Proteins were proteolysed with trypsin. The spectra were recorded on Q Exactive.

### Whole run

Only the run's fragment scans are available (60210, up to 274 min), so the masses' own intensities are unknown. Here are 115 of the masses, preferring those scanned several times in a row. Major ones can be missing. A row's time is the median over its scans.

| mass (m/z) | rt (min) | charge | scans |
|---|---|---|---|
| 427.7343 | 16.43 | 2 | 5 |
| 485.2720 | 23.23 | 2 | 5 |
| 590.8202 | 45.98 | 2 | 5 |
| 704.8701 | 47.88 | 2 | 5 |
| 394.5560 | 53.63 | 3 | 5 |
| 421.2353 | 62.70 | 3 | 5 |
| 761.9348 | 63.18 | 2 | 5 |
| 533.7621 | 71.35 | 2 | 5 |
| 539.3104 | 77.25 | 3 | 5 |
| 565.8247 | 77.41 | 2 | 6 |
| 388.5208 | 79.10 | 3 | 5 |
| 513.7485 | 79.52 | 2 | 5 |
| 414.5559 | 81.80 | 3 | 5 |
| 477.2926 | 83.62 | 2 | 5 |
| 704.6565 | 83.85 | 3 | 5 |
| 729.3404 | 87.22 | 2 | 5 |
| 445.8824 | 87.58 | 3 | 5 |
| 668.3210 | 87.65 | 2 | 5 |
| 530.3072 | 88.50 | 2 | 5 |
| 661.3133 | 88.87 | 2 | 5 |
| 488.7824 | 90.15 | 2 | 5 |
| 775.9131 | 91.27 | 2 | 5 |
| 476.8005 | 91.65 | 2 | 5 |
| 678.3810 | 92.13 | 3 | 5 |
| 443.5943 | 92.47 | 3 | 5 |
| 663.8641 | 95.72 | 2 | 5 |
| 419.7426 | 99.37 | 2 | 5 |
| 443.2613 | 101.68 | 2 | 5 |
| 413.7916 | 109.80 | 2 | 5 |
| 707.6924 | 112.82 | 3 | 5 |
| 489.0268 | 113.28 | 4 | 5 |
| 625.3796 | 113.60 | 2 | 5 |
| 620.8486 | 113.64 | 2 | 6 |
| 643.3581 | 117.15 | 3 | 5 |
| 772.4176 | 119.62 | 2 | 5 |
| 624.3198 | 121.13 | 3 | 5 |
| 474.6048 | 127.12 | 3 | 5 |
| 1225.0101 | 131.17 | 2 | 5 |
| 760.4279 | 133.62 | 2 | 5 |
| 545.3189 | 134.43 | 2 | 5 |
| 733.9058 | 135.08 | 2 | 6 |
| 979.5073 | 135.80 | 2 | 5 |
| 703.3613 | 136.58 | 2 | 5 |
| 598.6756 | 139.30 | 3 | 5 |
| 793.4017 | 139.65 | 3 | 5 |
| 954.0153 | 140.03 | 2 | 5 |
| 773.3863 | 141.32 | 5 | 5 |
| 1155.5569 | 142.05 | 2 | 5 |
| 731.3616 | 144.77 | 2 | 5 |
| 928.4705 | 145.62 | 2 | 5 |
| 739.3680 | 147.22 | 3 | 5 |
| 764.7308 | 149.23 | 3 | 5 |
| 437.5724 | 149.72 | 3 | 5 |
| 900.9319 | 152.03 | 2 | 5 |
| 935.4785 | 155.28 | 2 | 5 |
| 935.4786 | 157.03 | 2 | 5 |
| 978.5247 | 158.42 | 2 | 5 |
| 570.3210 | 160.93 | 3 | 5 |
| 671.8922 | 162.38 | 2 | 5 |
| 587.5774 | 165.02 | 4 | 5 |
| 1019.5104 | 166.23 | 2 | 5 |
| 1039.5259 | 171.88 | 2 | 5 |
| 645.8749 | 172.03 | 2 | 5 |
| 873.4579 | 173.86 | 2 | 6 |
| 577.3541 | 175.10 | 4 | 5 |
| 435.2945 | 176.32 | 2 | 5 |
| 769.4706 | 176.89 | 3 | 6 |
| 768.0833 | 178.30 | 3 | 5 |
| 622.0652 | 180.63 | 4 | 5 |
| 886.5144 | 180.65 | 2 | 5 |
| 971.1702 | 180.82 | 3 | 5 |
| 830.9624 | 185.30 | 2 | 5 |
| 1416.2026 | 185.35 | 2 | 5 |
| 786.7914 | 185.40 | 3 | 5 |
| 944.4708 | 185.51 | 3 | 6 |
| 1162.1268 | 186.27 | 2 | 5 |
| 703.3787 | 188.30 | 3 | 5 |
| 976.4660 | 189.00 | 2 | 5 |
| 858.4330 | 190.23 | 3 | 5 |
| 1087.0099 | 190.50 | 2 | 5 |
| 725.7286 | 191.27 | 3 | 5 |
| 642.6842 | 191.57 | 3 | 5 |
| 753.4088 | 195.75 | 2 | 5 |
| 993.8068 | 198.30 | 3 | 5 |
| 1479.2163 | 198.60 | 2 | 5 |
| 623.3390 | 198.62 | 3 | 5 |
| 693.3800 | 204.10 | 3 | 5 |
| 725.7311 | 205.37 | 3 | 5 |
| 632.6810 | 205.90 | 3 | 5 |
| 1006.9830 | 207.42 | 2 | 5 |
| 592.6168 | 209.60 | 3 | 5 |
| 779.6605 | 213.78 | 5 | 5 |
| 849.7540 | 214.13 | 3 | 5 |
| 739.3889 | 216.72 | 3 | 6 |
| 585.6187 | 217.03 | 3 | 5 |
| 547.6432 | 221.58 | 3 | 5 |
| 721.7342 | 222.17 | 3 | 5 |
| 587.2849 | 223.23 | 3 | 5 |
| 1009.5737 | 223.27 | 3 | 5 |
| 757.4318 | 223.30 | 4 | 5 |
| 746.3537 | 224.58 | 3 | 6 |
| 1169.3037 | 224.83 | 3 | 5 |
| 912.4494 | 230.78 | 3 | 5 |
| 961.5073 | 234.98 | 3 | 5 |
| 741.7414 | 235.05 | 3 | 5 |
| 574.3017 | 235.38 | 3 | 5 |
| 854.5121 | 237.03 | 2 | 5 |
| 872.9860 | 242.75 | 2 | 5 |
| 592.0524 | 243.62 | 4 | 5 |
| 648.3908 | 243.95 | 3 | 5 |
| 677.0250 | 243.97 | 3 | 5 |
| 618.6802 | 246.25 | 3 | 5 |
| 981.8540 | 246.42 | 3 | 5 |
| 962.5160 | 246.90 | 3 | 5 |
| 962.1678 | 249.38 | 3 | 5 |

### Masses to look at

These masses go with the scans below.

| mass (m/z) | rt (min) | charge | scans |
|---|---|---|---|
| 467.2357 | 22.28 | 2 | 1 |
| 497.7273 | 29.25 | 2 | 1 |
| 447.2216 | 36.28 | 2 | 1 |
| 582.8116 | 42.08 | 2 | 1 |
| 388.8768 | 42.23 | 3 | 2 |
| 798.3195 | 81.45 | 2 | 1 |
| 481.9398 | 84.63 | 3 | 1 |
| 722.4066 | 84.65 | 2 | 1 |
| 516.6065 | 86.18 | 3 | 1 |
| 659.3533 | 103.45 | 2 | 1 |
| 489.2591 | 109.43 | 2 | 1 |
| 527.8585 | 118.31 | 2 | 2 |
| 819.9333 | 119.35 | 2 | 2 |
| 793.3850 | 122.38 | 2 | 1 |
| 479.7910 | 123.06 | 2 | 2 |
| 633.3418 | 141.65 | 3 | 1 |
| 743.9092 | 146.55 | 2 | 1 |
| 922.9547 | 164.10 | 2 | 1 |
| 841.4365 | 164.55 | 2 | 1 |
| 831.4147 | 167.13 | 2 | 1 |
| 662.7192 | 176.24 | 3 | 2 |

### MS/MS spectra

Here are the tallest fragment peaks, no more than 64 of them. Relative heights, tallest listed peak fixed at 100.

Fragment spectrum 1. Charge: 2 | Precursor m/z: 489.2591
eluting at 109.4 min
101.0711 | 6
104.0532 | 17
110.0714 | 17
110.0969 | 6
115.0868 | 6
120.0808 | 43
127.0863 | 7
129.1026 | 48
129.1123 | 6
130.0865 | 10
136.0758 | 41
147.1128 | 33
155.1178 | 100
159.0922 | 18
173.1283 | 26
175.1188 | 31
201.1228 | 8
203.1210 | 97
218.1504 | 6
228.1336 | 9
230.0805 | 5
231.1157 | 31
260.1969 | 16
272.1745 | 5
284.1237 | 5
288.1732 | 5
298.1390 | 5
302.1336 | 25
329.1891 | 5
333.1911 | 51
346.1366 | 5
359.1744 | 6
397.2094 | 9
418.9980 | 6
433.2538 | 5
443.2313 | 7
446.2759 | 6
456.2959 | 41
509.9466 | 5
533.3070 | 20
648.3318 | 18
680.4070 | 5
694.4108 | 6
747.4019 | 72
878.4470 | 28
Interpreted peaks:
y1 +K: 147.1128
y2 +W: 333.1911
y3 +L: 446.2759
y4 +S: 533.3070
y5 +D: 648.3318
y6 +V: 747.4019
y7 +M: 878.4470
b2 +VM: 231.1157
y1-H2O: 129.1026
y1-NH3: 130.0865
a2: 203.1210
int SL-CO: 173.1283
int SL: 201.1228
int VDS-H2O: 284.1237
int VDS: 302.1336
M immonium: 104.0532
W immonium: 159.0922
Call: VMVDSLWK
Conf.: 0.99

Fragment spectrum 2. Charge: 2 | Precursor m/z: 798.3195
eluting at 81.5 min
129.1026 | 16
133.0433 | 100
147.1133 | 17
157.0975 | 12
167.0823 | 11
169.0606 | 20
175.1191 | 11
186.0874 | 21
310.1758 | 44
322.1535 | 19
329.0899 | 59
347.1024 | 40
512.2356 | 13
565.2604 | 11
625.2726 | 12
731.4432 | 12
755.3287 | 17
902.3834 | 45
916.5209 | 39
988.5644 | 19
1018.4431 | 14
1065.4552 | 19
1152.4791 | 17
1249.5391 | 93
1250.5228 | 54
Interpreted peaks:
y1 +K: 147.1133
y2 +Y: 310.1758
y4 +SD: 512.2356
y6 +NE: 755.3287
y7 +F: 902.3834
y8 +Y: 1065.4552
y9 +S: 1152.4791
y10 +P: 1249.5391
y10++: 625.2726
b3 +EGC(cam): 347.1024
y1-H2O: 129.1026
b2-H2O: 169.0606
b3-H2O: 329.0899
C(cam) immonium: 133.0433
Call: EGC(cam)PSYFNESDYK
Conf.: 0.99

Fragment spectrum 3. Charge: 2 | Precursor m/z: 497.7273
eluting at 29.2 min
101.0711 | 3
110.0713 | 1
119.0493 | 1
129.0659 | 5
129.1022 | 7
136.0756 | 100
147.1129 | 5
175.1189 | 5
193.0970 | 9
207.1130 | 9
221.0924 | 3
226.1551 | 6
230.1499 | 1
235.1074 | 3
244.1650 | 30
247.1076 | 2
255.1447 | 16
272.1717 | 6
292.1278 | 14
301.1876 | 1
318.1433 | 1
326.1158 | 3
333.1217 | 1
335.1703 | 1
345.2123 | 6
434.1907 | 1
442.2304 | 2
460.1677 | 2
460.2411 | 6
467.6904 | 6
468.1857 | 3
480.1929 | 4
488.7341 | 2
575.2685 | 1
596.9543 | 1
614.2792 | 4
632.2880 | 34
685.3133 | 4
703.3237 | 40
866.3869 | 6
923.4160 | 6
Interpreted peaks:
y1 +K: 147.1129
y2 +P: 244.1650
y3 +T: 345.2123
y4 +D: 460.2411
y5 +D: 575.2685
y6 +G: 632.2880
y7 +A: 703.3237
y8 +Y: 866.3869
y9 +G: 923.4160
b2 +AG: 129.0659
b3 +Y: 292.1278
y1-H2O: 129.1022
y2-H2O: 226.1551
y4-H2O: 442.2304
y6-H2O: 614.2792
y7-H2O: 685.3133
a2: 101.0711
int GY-CO: 193.0970
int YA-CO: 207.1130
int GY: 221.0924
int YA: 235.1074
Y immonium: 136.0756
Call: AGYAGDDTPK
Conf.: 0.99

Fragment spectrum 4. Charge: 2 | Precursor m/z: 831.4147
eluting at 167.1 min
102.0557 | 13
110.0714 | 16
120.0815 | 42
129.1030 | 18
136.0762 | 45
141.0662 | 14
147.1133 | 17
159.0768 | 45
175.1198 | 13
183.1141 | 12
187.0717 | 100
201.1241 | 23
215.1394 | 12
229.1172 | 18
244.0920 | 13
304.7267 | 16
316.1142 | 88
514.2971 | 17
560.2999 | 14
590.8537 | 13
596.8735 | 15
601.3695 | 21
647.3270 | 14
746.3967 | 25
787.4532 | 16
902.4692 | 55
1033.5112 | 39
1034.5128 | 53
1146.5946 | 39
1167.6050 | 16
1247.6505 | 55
Interpreted peaks:
y1 +K: 147.1133
y6: 601.3695
y7 +W: 787.4532
y8 +D: 902.4692
y9 +M: 1033.5112
y10 +L: 1146.5946
y11 +T: 1247.6505
b2 +GE: 187.0717
b3 +E: 316.1142
y1-H2O: 129.1030
a2: 159.0768
int VT-H2O: 183.1141
int VT: 201.1241
int TL: 215.1394
int EV: 229.1172
E immonium: 102.0557
Call: GEEVTLMDWGNAIVK
Conf.: 0.99

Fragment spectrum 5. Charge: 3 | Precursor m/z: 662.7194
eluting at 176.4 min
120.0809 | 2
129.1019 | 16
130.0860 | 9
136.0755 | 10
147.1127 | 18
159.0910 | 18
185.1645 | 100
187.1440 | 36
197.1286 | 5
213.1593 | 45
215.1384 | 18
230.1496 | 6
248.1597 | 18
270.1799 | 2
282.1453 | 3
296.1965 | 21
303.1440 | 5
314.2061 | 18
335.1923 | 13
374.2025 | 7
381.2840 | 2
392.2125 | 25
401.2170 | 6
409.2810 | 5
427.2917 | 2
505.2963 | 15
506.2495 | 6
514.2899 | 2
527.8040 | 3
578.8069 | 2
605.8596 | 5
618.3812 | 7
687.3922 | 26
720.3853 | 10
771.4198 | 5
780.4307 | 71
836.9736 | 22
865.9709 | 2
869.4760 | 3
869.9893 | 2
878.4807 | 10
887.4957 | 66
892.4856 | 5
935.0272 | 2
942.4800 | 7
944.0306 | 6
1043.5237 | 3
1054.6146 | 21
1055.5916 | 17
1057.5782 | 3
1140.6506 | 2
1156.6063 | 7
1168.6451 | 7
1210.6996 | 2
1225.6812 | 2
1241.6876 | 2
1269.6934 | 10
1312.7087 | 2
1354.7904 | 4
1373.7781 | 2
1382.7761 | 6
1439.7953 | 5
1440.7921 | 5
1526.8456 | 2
Interpreted peaks:
y1 +K: 147.1127
y2 +T: 248.1597
y3 +S: 335.1923
y4 +G: 392.2125
y5 +L: 505.2963
y6 +L: 618.3812
y10: 1054.6146
y10++: 527.8040
y11 +R: 1210.6996
y11++: 605.8596
y12 +Y: 1373.7781
y12++: 687.3922
y13++ +W: 780.4307
y14++ +L: 836.9736
y15++ +T: 887.4957
y16++ +I: 944.0306
b2 +VI: 213.1593
b3 +T: 314.2061
b4 +L: 427.2917
b15++: 869.9893
y1-H2O: 129.1019
y1-NH3: 130.0860
y2-H2O: 230.1496
y4-H2O: 374.2025
y13-H2O++: 771.4198
y16-H2O++: 935.0272
b3-H2O: 296.1965
b4-H2O: 409.2810
a2: 185.1645
int IT-CO: 187.1440
int IT-H2O: 197.1286
int IT: 215.1384
int TLW: 401.2170
int WYR: 506.2495
Y immonium: 136.0755
W immonium: 159.0910
Call: VITLWYRPPELLLGSTK
Conf.: 0.99

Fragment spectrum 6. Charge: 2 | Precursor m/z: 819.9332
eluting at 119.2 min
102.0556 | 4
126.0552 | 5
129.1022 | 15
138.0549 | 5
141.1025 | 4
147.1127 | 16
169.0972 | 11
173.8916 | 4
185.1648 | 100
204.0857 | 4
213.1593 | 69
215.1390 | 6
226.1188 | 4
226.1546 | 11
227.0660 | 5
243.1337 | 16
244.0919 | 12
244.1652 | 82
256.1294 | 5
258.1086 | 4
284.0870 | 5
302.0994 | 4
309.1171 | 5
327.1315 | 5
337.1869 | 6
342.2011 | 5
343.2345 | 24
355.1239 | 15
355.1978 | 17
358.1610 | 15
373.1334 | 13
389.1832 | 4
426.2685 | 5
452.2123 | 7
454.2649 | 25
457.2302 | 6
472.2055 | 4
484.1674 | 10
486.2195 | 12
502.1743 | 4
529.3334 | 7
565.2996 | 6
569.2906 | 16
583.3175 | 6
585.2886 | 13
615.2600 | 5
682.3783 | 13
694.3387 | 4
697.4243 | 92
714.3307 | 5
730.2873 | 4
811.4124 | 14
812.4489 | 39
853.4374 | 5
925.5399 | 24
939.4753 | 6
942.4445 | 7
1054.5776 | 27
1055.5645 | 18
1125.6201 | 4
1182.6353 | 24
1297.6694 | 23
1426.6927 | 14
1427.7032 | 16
Interpreted peaks:
y1 +K: 147.1127
y2 +P: 244.1652
y3 +V: 343.2345
y5 +SV: 529.3334
y7 +PA: 697.4243
y8 +D: 812.4489
y9 +L: 925.5399
y10 +E: 1054.5776
y11 +A: 1125.6201
y12 +G: 1182.6353
y13 +D: 1297.6694
y14 +E: 1426.6927
b2 +VL: 213.1593
b3 +E: 342.2011
b4 +D: 457.2302
b6 +GA: 585.2886
b7 +E: 714.3307
b9 +LD: 942.4445
y1-H2O: 129.1022
y2-H2O: 226.1546
y9-H2O++: 454.2649
a2: 185.1648
precursor-NH3++: 811.4124
int PA-CO: 141.1025
int PA: 169.0972
int LE-CO: 215.1390
int LE: 243.1337
int DGA: 244.0919
int PAS: 256.1294
int GAE: 258.1086
int EDG-H2O: 284.0870
int EDG: 302.0994
int PASV: 355.1978
int LED: 358.1610
int EDGA: 373.1334
E immonium: 102.0556
y14 isotope: 1427.7032
Call: VLEDGAELDPASVVPK
Conf.: 0.99

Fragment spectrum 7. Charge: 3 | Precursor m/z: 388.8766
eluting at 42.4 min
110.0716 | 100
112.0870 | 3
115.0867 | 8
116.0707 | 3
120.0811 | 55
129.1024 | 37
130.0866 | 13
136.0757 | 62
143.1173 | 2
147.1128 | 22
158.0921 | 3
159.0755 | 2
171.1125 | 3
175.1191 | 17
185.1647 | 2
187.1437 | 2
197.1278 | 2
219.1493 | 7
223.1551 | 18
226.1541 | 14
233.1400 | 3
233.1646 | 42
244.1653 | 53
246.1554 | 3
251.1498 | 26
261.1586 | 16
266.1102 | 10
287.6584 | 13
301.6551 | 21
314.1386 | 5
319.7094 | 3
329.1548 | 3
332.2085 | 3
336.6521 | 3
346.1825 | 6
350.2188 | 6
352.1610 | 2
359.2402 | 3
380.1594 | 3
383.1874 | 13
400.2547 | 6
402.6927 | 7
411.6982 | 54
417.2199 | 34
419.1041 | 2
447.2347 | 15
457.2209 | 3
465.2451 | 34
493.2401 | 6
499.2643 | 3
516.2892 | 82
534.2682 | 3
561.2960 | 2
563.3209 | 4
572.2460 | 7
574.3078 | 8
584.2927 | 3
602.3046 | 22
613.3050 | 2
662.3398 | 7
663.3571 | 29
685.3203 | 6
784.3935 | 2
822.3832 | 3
Interpreted peaks:
y1 +K: 147.1128
y2 +P: 244.1653
y4 +GV: 400.2547
y5 +Y: 563.3209
b2 +HL: 251.1498
b3 +V: 350.2188
b4 +D: 465.2451
b5 +H: 602.3046
b5++: 301.6551
b6++ +Y: 383.1874
b7 +G: 822.3832
b7++: 411.6982
y1-H2O: 129.1024
y1-NH3: 130.0866
y2-H2O: 226.1541
b2-H2O: 233.1400
b3-H2O: 332.2085
b4-H2O: 447.2347
b5-H2O: 584.2927
b7-H2O++: 402.6927
a2: 223.1551
a5: 574.3078
int VP: 197.1278
int VDH: 352.1610
int HYGV: 457.2209
H immonium: 110.0716
Y immonium: 136.0757
Call: HLVDHYGVPK
Conf.: 0.99

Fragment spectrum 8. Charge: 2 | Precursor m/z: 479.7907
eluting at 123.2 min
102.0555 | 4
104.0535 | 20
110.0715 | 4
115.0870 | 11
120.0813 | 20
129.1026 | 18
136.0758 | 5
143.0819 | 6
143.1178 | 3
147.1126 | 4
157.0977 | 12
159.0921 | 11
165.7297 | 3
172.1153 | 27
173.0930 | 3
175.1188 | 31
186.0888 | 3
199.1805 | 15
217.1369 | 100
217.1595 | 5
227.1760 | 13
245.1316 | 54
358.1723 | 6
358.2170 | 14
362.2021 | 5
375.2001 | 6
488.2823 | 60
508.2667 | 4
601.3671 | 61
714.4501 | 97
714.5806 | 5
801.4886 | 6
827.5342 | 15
Interpreted peaks:
y1 +R: 175.1188
y3 +AE: 375.2001
y4 +L: 488.2823
y5 +I: 601.3671
y6 +L: 714.4501
y7 +L: 827.5342
b2 +ML: 245.1316
b3 +L: 358.2170
y3-NH3: 358.1723
a2: 217.1369
int LL-CO: 199.1805
int LL: 227.1760
E immonium: 102.0555
M immonium: 104.0535
Call: MLLILAER
Conf.: 0.99

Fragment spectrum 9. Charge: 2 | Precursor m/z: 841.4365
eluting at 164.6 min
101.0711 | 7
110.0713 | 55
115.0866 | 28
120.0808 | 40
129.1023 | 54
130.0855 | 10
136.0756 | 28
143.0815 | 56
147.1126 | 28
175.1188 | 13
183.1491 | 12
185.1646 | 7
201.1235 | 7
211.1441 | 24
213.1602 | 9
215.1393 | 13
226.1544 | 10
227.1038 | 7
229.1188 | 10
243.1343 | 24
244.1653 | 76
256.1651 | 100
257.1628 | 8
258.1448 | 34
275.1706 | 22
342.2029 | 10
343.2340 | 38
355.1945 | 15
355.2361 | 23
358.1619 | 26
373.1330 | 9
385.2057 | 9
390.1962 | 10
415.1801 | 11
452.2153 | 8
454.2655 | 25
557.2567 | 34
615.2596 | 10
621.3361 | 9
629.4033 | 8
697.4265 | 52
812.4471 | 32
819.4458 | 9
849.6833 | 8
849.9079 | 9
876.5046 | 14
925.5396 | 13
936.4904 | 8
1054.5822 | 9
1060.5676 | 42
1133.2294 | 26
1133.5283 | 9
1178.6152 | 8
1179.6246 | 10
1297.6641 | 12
Compared with scan 6, the neutral mass is about 43.01 Da heavier. The peaks in common include scan 6's y1, y2, y3, y7, y8, y9, y10 and y13. Moved by the same mass: scan 6's b2 to 256.1651, b3 to 385.2057.
Interpreted peaks:
y1 +K: 147.1126
y2 +P: 244.1653
y3 +V: 343.2340
y7: 697.4265
y8 +D: 812.4471
y9 +L: 925.5396
y10 +E: 1054.5822
y13 +DGA: 1297.6641
b1 +(carb)-V: 143.0815
b2 +L: 256.1651
b3 +E: 385.2057
b5 +DG: 557.2567
y1-H2O: 129.1023
y1-NH3: 130.0855
y2-H2O: 226.1544
y9-H2O++: 454.2655
a1: 115.0866
int LD-CO: 201.1235
int LE-CO: 215.1393
int LD: 229.1188
int LE: 243.1343
int ASV: 258.1448
int LED: 358.1619
int EDGA: 373.1330
int LEDG: 415.1801
Call: (carb)-VLEDGAELDPASVVPK
Conf.: 0.90

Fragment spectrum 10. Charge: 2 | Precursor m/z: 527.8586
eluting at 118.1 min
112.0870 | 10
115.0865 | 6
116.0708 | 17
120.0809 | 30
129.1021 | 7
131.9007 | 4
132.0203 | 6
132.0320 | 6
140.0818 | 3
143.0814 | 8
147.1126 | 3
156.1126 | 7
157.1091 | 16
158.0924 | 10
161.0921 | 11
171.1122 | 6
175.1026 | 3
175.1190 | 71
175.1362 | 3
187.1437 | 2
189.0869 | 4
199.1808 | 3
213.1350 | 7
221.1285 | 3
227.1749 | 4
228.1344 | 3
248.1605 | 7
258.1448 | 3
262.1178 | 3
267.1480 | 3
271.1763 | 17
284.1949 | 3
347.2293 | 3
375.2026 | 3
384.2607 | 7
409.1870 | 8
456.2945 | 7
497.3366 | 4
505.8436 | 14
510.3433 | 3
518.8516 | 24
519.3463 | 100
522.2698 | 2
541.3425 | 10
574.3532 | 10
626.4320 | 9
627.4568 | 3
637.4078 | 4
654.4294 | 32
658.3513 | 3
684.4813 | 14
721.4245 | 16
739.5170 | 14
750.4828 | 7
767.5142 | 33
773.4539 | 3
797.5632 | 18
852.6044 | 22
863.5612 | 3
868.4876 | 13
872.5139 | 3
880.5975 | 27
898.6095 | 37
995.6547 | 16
Interpreted peaks:
y1 +R: 175.1190
y5: 627.4568
y6 +G: 684.4813
y7 +L: 797.5632
y8 +T: 898.6095
b5: 541.3425
b5++: 271.1763
b6 +L: 654.4294
b7 +L: 767.5142
b7++: 384.2607
b8 +L: 880.5975
y1-H2O: 157.1091
y1-NH3: 158.0924
b6-NH3: 637.4078
b7-NH3: 750.4828
a6: 626.4320
a7: 739.5170
a8: 852.6044
precursor-H2O++: 518.8516
precursor-NH3++: 519.3463
int LG: 171.1122
int LL-CO: 199.1808
int LL: 227.1749
int LGL: 284.1949
R-NH3 immonium: 112.0870
Call: RTLGLLLLR
Conf.: 0.99
Likely interfering peptide: STFFNIVTK/2 at m/z 528.79, with y1 147.1126, b2 189.0869, y2 248.1605, y3 347.2293, y5 574.3532, y6 721.4245, y7 868.4876

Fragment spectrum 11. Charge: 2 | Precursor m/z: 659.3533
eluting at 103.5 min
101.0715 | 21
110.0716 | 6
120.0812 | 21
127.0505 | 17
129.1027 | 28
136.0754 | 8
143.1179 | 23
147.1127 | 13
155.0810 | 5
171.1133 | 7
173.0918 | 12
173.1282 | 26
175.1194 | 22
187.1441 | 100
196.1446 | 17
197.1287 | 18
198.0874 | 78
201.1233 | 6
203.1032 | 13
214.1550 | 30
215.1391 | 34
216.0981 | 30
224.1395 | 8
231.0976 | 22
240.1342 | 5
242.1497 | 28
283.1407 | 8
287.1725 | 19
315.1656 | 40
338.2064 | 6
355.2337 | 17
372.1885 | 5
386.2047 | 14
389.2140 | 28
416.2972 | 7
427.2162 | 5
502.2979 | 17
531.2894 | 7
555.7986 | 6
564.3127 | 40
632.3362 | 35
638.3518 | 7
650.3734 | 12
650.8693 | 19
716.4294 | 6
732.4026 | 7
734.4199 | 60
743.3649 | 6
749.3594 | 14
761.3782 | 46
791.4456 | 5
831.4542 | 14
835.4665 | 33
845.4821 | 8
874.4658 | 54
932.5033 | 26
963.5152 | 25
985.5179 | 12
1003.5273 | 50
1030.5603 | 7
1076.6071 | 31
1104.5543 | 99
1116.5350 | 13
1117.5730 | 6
Interpreted peaks:
y1 +K: 147.1127
y3 +NQ: 389.2140
y4 +L: 502.2979
y6 +TI: 716.4294
y7 +D: 831.4542
y8 +T: 932.5033
b2 +(carb)-TA: 216.0981
b3 +V: 315.1656
b4 +A: 386.2047
y1-H2O: 129.1027
y3-NH3: 372.1885
b2-H2O: 198.0874
a3: 287.1725
int AVA: 242.1497
Q immonium: 101.0715
Call: (carb)-TAVATDTILNQK
Conf.: 0.90

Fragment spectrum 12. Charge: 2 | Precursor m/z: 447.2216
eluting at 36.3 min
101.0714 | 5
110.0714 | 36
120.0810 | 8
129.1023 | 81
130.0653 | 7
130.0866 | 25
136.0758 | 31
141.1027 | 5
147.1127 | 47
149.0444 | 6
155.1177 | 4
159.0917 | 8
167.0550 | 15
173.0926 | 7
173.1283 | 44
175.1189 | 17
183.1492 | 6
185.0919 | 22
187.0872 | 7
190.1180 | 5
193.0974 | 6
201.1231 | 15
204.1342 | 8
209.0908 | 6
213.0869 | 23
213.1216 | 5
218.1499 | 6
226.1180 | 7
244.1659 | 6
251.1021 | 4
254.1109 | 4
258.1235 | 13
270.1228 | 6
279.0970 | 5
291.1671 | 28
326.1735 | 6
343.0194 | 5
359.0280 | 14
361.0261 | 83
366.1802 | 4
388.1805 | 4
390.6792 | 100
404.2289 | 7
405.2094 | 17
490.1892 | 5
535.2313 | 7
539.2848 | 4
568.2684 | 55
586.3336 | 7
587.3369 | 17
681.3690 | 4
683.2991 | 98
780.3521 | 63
Interpreted peaks:
y1 +K: 147.1127
y2 +G: 204.1342
y3 +S: 291.1671
y4 +N: 405.2094
y5 +Y: 568.2684
y6 +D: 683.2991
y7 +P: 780.3521
y7++: 390.6792
b3 +LPD: 326.1735
y1-H2O: 129.1023
y1-NH3: 130.0866
y4-NH3: 388.1805
a2: 183.1492
int PD-CO: 185.0919
int PD: 213.0869
int DY-CO: 251.1021
int DY: 279.0970
int PDYN: 490.1892
Y immonium: 136.0758
Call: LPDYNSGK
Conf.: 0.99

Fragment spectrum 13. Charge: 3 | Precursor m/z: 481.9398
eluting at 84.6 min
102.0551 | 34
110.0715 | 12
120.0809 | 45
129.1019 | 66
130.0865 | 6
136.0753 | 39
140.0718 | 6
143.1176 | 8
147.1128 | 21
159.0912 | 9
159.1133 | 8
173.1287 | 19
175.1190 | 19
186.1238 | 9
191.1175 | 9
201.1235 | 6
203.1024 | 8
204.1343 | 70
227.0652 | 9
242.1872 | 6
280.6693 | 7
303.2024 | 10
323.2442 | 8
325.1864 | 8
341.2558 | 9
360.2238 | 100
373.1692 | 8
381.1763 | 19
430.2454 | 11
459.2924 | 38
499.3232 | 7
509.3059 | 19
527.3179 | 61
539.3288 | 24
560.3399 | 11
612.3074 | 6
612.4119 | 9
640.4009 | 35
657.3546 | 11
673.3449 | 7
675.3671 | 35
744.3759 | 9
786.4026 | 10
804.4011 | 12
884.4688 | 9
Interpreted peaks:
y1 +K: 147.1128
y2 +G: 204.1343
y3 +V: 303.2024
y4 +G: 360.2238
y5 +V: 459.2924
y6 +T: 560.3399
y7 +D: 675.3671
b2 +KL: 242.1872
b3 +V: 341.2558
b5 +EG: 527.3179
b6 +I: 640.4009
b8 +ED: 884.4688
y1-H2O: 129.1019
y1-NH3: 130.0865
y2-H2O: 186.1238
y7-H2O: 657.3546
y8-H2O: 786.4026
b3-H2O: 323.2442
b5-H2O: 509.3059
a5: 499.3232
a6: 612.4119
int TV-CO: 173.1287
int TV: 201.1235
int DTVG: 373.1692
E immonium: 102.0551
Call: KLVEGIEDTVGVGK
Conf.: 0.99

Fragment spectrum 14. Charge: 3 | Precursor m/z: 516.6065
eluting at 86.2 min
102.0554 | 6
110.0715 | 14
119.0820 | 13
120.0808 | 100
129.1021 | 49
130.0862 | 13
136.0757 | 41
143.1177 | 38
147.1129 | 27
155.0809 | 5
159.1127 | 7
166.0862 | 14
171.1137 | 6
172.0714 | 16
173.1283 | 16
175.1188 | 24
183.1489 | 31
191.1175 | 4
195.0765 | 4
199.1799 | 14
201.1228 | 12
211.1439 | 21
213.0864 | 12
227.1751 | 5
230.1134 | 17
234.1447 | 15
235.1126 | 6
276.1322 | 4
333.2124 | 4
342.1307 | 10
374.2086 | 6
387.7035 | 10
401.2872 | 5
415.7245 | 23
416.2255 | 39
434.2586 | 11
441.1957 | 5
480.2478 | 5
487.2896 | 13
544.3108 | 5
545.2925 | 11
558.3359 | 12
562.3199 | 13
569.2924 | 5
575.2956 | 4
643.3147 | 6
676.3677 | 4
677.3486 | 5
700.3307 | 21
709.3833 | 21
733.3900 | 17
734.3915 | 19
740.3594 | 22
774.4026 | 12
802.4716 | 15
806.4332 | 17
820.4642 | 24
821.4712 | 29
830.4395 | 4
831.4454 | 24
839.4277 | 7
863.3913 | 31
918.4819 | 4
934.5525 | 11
Interpreted peaks:
y1 +K: 147.1129
y2 +S: 234.1447
y3 +V: 333.2124
y4 +T: 434.2586
y5 +Q: 562.3199
y6 +F: 709.3833
y10++: 575.2956
b2 +GN: 172.0714
b7: 740.3594
b8 +V: 839.4277
y1-H2O: 129.1021
y1-NH3: 130.0862
y5-H2O: 544.3108
y5-NH3: 545.2925
b4-H2O++: 191.1175
precursor++: 774.4026
int PED: 342.1307
int PEDV: 441.1957
E immonium: 102.0554
F immonium: 120.0808
Call: GNVKPEDVFQTVSK
Conf.: 0.99

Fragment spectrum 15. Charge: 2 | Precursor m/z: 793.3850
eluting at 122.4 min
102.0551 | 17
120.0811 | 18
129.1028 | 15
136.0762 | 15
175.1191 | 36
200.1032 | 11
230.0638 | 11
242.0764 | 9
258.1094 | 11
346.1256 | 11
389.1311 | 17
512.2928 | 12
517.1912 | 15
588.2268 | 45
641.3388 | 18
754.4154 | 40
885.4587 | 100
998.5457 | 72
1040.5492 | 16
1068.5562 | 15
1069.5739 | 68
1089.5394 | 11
Interpreted peaks:
y1 +R: 175.1191
y4 +SLH: 512.2928
y5 +E: 641.3388
y6 +I: 754.4154
y7 +M: 885.4587
y8 +I: 998.5457
y9 +A: 1069.5739
b3 +(carb)-SEE: 389.1311
b4 +Q: 517.1912
b5 +A: 588.2268
b2-H2O: 242.0764
int QA: 200.1032
int EQ: 258.1094
E immonium: 102.0551
Call: (carb)-SEEQAIMIESLHR
Conf.: 0.90

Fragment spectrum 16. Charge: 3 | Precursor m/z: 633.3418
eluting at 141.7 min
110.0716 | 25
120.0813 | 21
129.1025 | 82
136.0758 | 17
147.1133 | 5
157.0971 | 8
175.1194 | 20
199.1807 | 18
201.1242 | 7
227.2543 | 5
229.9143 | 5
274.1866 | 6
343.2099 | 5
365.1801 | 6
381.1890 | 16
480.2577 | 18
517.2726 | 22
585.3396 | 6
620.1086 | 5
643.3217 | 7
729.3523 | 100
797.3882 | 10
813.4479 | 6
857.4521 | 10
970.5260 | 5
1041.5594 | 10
Interpreted peaks:
y1 +R: 175.1194
y2 +V: 274.1866
y4 +NE: 517.2726
y6 +PD: 729.3523
y6++: 365.1801
y7 +K: 857.4521
y8 +L: 970.5260
b1 +(carb)-L: 157.0971
b3 +SH: 381.1890
b4 +V: 480.2577
b5 +Y: 643.3217
b10++: 585.3396
b7-H2O: 797.3882
a1: 129.1025
H immonium: 110.0716
Y immonium: 136.0758
Call: (carb)-LSHVYTAILKPDNEVR
Conf.: 0.85

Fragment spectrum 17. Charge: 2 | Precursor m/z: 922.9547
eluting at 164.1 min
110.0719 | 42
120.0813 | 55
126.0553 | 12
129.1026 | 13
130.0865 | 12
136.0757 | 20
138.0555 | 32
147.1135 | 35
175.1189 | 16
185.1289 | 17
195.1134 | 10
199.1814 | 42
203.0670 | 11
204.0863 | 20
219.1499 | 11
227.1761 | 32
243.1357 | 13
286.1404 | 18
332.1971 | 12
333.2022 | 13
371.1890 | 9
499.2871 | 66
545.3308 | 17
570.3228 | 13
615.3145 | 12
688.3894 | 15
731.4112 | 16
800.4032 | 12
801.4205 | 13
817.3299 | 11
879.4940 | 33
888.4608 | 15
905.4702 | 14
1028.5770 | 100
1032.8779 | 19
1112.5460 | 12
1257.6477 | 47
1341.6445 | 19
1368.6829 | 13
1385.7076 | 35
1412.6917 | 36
Interpreted peaks:
y1 +K: 147.1135
y5: 545.3308
y6 +W: 731.4112
y9 +PSL: 1028.5770
y12 +GGD: 1257.6477
y13 +Q: 1385.7076
b3 +LGD: 286.1404
b9: 817.3299
y1-H2O: 129.1026
y1-NH3: 130.0865
y13-NH3: 1368.6829
Call: LGDSSQGGDPSLWGDLLK
Conf.: 0.90

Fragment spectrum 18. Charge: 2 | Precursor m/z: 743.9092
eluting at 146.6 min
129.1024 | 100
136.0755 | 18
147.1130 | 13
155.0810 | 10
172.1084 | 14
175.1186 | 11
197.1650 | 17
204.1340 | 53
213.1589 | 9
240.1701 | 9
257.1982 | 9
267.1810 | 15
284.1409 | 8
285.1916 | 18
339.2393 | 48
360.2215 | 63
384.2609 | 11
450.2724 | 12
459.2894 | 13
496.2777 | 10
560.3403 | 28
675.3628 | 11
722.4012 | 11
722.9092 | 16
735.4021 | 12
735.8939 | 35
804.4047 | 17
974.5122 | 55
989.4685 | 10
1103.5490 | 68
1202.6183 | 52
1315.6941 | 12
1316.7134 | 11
Compared with scan 13, the neutral mass is about 43.01 Da heavier. Shared peaks include that scan's y1, y2, y4, y5, y6 and y7. Shifted by that mass: that scan's b2 to 285.1916, b3 to 384.2609.
Interpreted peaks:
y1 +K: 147.1130
y2 +G: 204.1340
y4 +GV: 360.2215
y5 +V: 459.2894
y6 +T: 560.3403
y7 +D: 675.3628
y8 +E: 804.4047
y10 +GI: 974.5122
y11 +E: 1103.5490
y12 +V: 1202.6183
y13 +L: 1315.6941
b1 +(carb)-K: 172.1084
b2 +L: 285.1916
b3 +V: 384.2609
y1-H2O: 129.1024
b2-H2O: 267.1810
b4-NH3: 496.2777
a2: 257.1982
precursor-NH3++: 735.4021
int LV: 213.1589
Call: (carb)-KLVEGIEDTVGVGK
Conf.: 0.90

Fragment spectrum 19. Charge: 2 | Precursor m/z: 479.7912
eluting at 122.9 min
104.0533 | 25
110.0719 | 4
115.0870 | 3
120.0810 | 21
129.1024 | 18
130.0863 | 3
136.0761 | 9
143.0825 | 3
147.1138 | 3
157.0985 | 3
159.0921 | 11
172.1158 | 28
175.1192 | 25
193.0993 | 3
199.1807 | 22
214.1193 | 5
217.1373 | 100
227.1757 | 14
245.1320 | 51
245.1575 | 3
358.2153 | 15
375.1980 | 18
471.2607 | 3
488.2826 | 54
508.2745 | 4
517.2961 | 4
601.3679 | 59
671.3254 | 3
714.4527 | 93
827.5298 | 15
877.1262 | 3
Same precursor as scan 8 and at about the same time. The peaks in common include that scan's b2, b3, y1, y3, y4, y5, y6 and y7.
Interpreted peaks:
y1 +R: 175.1192
y3 +AE: 375.1980
y4 +L: 488.2826
y5 +I: 601.3679
y6 +L: 714.4527
y7 +L: 827.5298
b2 +ML: 245.1320
b3 +L: 358.2153
y4-NH3: 471.2607
a2: 217.1373
int LL-CO: 199.1807
int LL: 227.1757
M immonium: 104.0533
Call: MLLILAER
Conf.: 0.99

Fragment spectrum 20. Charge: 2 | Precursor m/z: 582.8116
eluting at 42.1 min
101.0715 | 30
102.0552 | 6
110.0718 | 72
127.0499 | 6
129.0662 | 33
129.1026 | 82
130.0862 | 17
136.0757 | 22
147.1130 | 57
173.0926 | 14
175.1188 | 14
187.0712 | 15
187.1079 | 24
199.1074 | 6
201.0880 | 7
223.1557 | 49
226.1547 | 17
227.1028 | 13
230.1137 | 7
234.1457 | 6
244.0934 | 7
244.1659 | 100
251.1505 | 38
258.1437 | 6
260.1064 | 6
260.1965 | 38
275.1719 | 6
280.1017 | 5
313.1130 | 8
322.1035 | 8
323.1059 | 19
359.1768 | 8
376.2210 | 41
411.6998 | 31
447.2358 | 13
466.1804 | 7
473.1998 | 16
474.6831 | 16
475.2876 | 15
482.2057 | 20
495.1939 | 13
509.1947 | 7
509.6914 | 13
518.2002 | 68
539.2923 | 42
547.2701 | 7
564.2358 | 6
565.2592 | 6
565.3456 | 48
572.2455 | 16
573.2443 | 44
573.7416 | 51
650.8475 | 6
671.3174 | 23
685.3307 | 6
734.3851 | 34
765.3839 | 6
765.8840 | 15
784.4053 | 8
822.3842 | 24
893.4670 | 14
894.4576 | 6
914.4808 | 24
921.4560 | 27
Same neutral mass as scan 7, at another charge and at about the same time. The peaks in common include that scan's b2, b7, b7++, y1 and y2.
Interpreted peaks:
y1 +K: 147.1130
y2 +P: 244.1659
y8: 914.4808
b2 +HL: 251.1505
b7: 822.3842
b7++: 411.6998
b8 +V: 921.4560
y1-H2O: 129.1026
y1-NH3: 130.0862
y2-H2O: 226.1547
b4-H2O: 447.2358
a2: 223.1557
a8: 893.4670
H immonium: 110.0718
Y immonium: 136.0757
Call: HLVDHYGVPK
Conf.: 0.90

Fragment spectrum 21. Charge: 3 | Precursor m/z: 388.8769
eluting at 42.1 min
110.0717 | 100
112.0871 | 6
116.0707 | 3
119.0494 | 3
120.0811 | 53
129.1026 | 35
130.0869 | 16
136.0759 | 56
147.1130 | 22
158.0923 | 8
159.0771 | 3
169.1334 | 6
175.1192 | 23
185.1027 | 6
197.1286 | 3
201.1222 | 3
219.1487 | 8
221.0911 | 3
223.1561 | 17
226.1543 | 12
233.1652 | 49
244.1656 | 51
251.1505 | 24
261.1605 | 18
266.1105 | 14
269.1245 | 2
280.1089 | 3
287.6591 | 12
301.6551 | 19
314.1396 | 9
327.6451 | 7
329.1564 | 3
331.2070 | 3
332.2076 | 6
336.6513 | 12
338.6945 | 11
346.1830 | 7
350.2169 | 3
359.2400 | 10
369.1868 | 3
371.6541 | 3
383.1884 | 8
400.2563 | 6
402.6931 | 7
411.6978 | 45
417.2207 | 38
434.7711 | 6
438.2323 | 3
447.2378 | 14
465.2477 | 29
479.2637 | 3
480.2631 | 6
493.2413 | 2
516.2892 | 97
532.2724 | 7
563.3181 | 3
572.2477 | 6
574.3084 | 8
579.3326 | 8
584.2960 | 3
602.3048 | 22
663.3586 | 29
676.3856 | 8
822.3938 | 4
The same neutral mass as scan 20, in a different charge state and at about the same time. The peaks in common include scan 20's b2, b7, b7++, y1 and y2.
Interpreted peaks:
y1 +K: 147.1130
y2 +P: 244.1656
y4 +GV: 400.2563
y5 +Y: 563.3181
b2 +HL: 251.1505
b3 +V: 350.2169
b4 +D: 465.2477
b5 +H: 602.3048
b5++: 301.6551
b6++ +Y: 383.1884
b7 +G: 822.3938
b7++: 411.6978
y1-H2O: 129.1026
y1-NH3: 130.0869
y2-H2O: 226.1543
b3-H2O: 332.2076
b4-H2O: 447.2378
b5-H2O: 584.2960
b7-H2O++: 402.6931
a2: 223.1561
a5: 574.3084
int VP-CO: 169.1334
int VP: 197.1286
int YG: 221.0911
H immonium: 110.0717
Y immonium: 136.0759
Call: HLVDHYGVPK
Conf.: 0.99

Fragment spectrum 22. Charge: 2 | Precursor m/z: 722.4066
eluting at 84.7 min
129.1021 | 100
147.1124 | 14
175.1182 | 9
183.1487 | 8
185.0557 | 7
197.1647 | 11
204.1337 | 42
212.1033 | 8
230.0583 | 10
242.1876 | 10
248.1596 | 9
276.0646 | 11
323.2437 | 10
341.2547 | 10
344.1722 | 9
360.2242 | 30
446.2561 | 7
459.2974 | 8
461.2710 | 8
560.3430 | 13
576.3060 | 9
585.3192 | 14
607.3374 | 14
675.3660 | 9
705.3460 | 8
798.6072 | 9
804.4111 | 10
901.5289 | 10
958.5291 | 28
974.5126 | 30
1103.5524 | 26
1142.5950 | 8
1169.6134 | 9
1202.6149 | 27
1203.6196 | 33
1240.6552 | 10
Same neutral mass as scan 13, at another charge and at about the same time. Recurring here: scan 13's b2, b3, y1, y2, y4, y5, y6 and y7.
Interpreted peaks:
y1 +K: 147.1124
y2 +G: 204.1337
y4 +GV: 360.2242
y5 +V: 459.2974
y6 +T: 560.3430
y7 +D: 675.3660
y8 +E: 804.4111
y10 +GI: 974.5126
y11 +E: 1103.5524
y12 +V: 1202.6149
b2 +KL: 242.1876
b3 +V: 341.2547
b12: 1240.6552
y1-H2O: 129.1021
b3-H2O: 323.2437
y12 isotope: 1203.6196
Call: KLVEGIEDTVGVGK
Conf.: 0.99

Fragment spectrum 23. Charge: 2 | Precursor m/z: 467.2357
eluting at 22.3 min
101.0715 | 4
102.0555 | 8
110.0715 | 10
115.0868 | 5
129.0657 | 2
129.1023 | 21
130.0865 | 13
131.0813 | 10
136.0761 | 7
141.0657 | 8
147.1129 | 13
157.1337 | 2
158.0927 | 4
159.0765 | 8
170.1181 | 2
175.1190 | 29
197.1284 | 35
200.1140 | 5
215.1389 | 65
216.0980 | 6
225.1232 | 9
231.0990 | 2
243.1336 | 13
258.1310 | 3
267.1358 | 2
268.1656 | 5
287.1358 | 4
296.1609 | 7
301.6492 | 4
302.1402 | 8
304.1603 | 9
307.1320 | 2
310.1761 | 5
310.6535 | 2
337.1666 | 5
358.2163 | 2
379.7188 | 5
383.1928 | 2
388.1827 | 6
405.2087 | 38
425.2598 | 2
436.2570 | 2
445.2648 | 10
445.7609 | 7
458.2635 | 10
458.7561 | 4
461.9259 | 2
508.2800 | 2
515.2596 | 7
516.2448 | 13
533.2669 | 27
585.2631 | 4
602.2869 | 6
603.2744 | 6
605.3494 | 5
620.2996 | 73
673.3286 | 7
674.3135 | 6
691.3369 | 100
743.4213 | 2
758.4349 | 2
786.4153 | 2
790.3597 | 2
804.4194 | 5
Interpreted peaks:
y1 +R: 175.1190
y2 +E: 304.1603
y3 +T: 405.2087
y4 +Q: 533.2669
y4++: 267.1358
y5 +S: 620.2996
y5++: 310.6535
y6 +A: 691.3369
y7 +L: 804.4194
b2 +EL: 243.1336
y1-NH3: 158.0927
y2-NH3: 287.1358
y3-NH3: 388.1827
y4-H2O: 515.2596
y4-NH3: 516.2448
y4-H2O++: 258.1310
y5-H2O: 602.2869
y5-NH3: 603.2744
y5-H2O++: 301.6492
y5-NH3++: 302.1402
y6-H2O: 673.3286
y6-NH3: 674.3135
y6-H2O++: 337.1666
y7-H2O: 786.4153
b2-H2O: 225.1232
b3-H2O: 296.1609
b4-H2O: 383.1928
a1: 102.0555
a2: 215.1389
int AS-CO: 131.0813
int AS-H2O: 141.0657
int AS: 159.0765
int SQ: 216.0980
int TE: 231.0990
Q immonium: 101.0715
Call: ELASQTER
Conf.: 0.99

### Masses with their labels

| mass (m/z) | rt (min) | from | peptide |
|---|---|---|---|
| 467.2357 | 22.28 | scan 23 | ELASQTER |
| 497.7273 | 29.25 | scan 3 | AGYAGDDTPK |
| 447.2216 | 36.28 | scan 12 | LPDYNSGK |
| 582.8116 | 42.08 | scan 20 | HLVDHYGVPK |
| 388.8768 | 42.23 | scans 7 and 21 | HLVDHYGVPK |
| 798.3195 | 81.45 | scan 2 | EGC(cam)PSYFNESDYK |
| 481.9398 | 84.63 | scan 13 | KLVEGIEDTVGVGK |
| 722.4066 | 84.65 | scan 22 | KLVEGIEDTVGVGK |
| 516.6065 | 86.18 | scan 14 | GNVKPEDVFQTVSK |
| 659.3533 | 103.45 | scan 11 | (carb)-TAVATDTILNQK |
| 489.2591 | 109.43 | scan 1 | VMVDSLWK |
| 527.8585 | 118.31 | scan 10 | RTLGLLLLR |
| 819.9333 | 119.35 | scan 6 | VLEDGAELDPASVVPK |
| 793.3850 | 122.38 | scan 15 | (carb)-SEEQAIMIESLHR |
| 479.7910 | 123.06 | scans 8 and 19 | MLLILAER |
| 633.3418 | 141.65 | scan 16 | (carb)-LSHVYTAILKPDNEVR |
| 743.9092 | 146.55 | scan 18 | (carb)-KLVEGIEDTVGVGK |
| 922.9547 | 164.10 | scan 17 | LGDSSQGGDPSLWGDLLK |
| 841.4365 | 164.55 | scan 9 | (carb)-VLEDGAELDPASVVPK |
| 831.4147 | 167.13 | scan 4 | GEEVTLMDWGNAIVK |
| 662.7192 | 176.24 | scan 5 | VITLWYRPPELLLGSTK |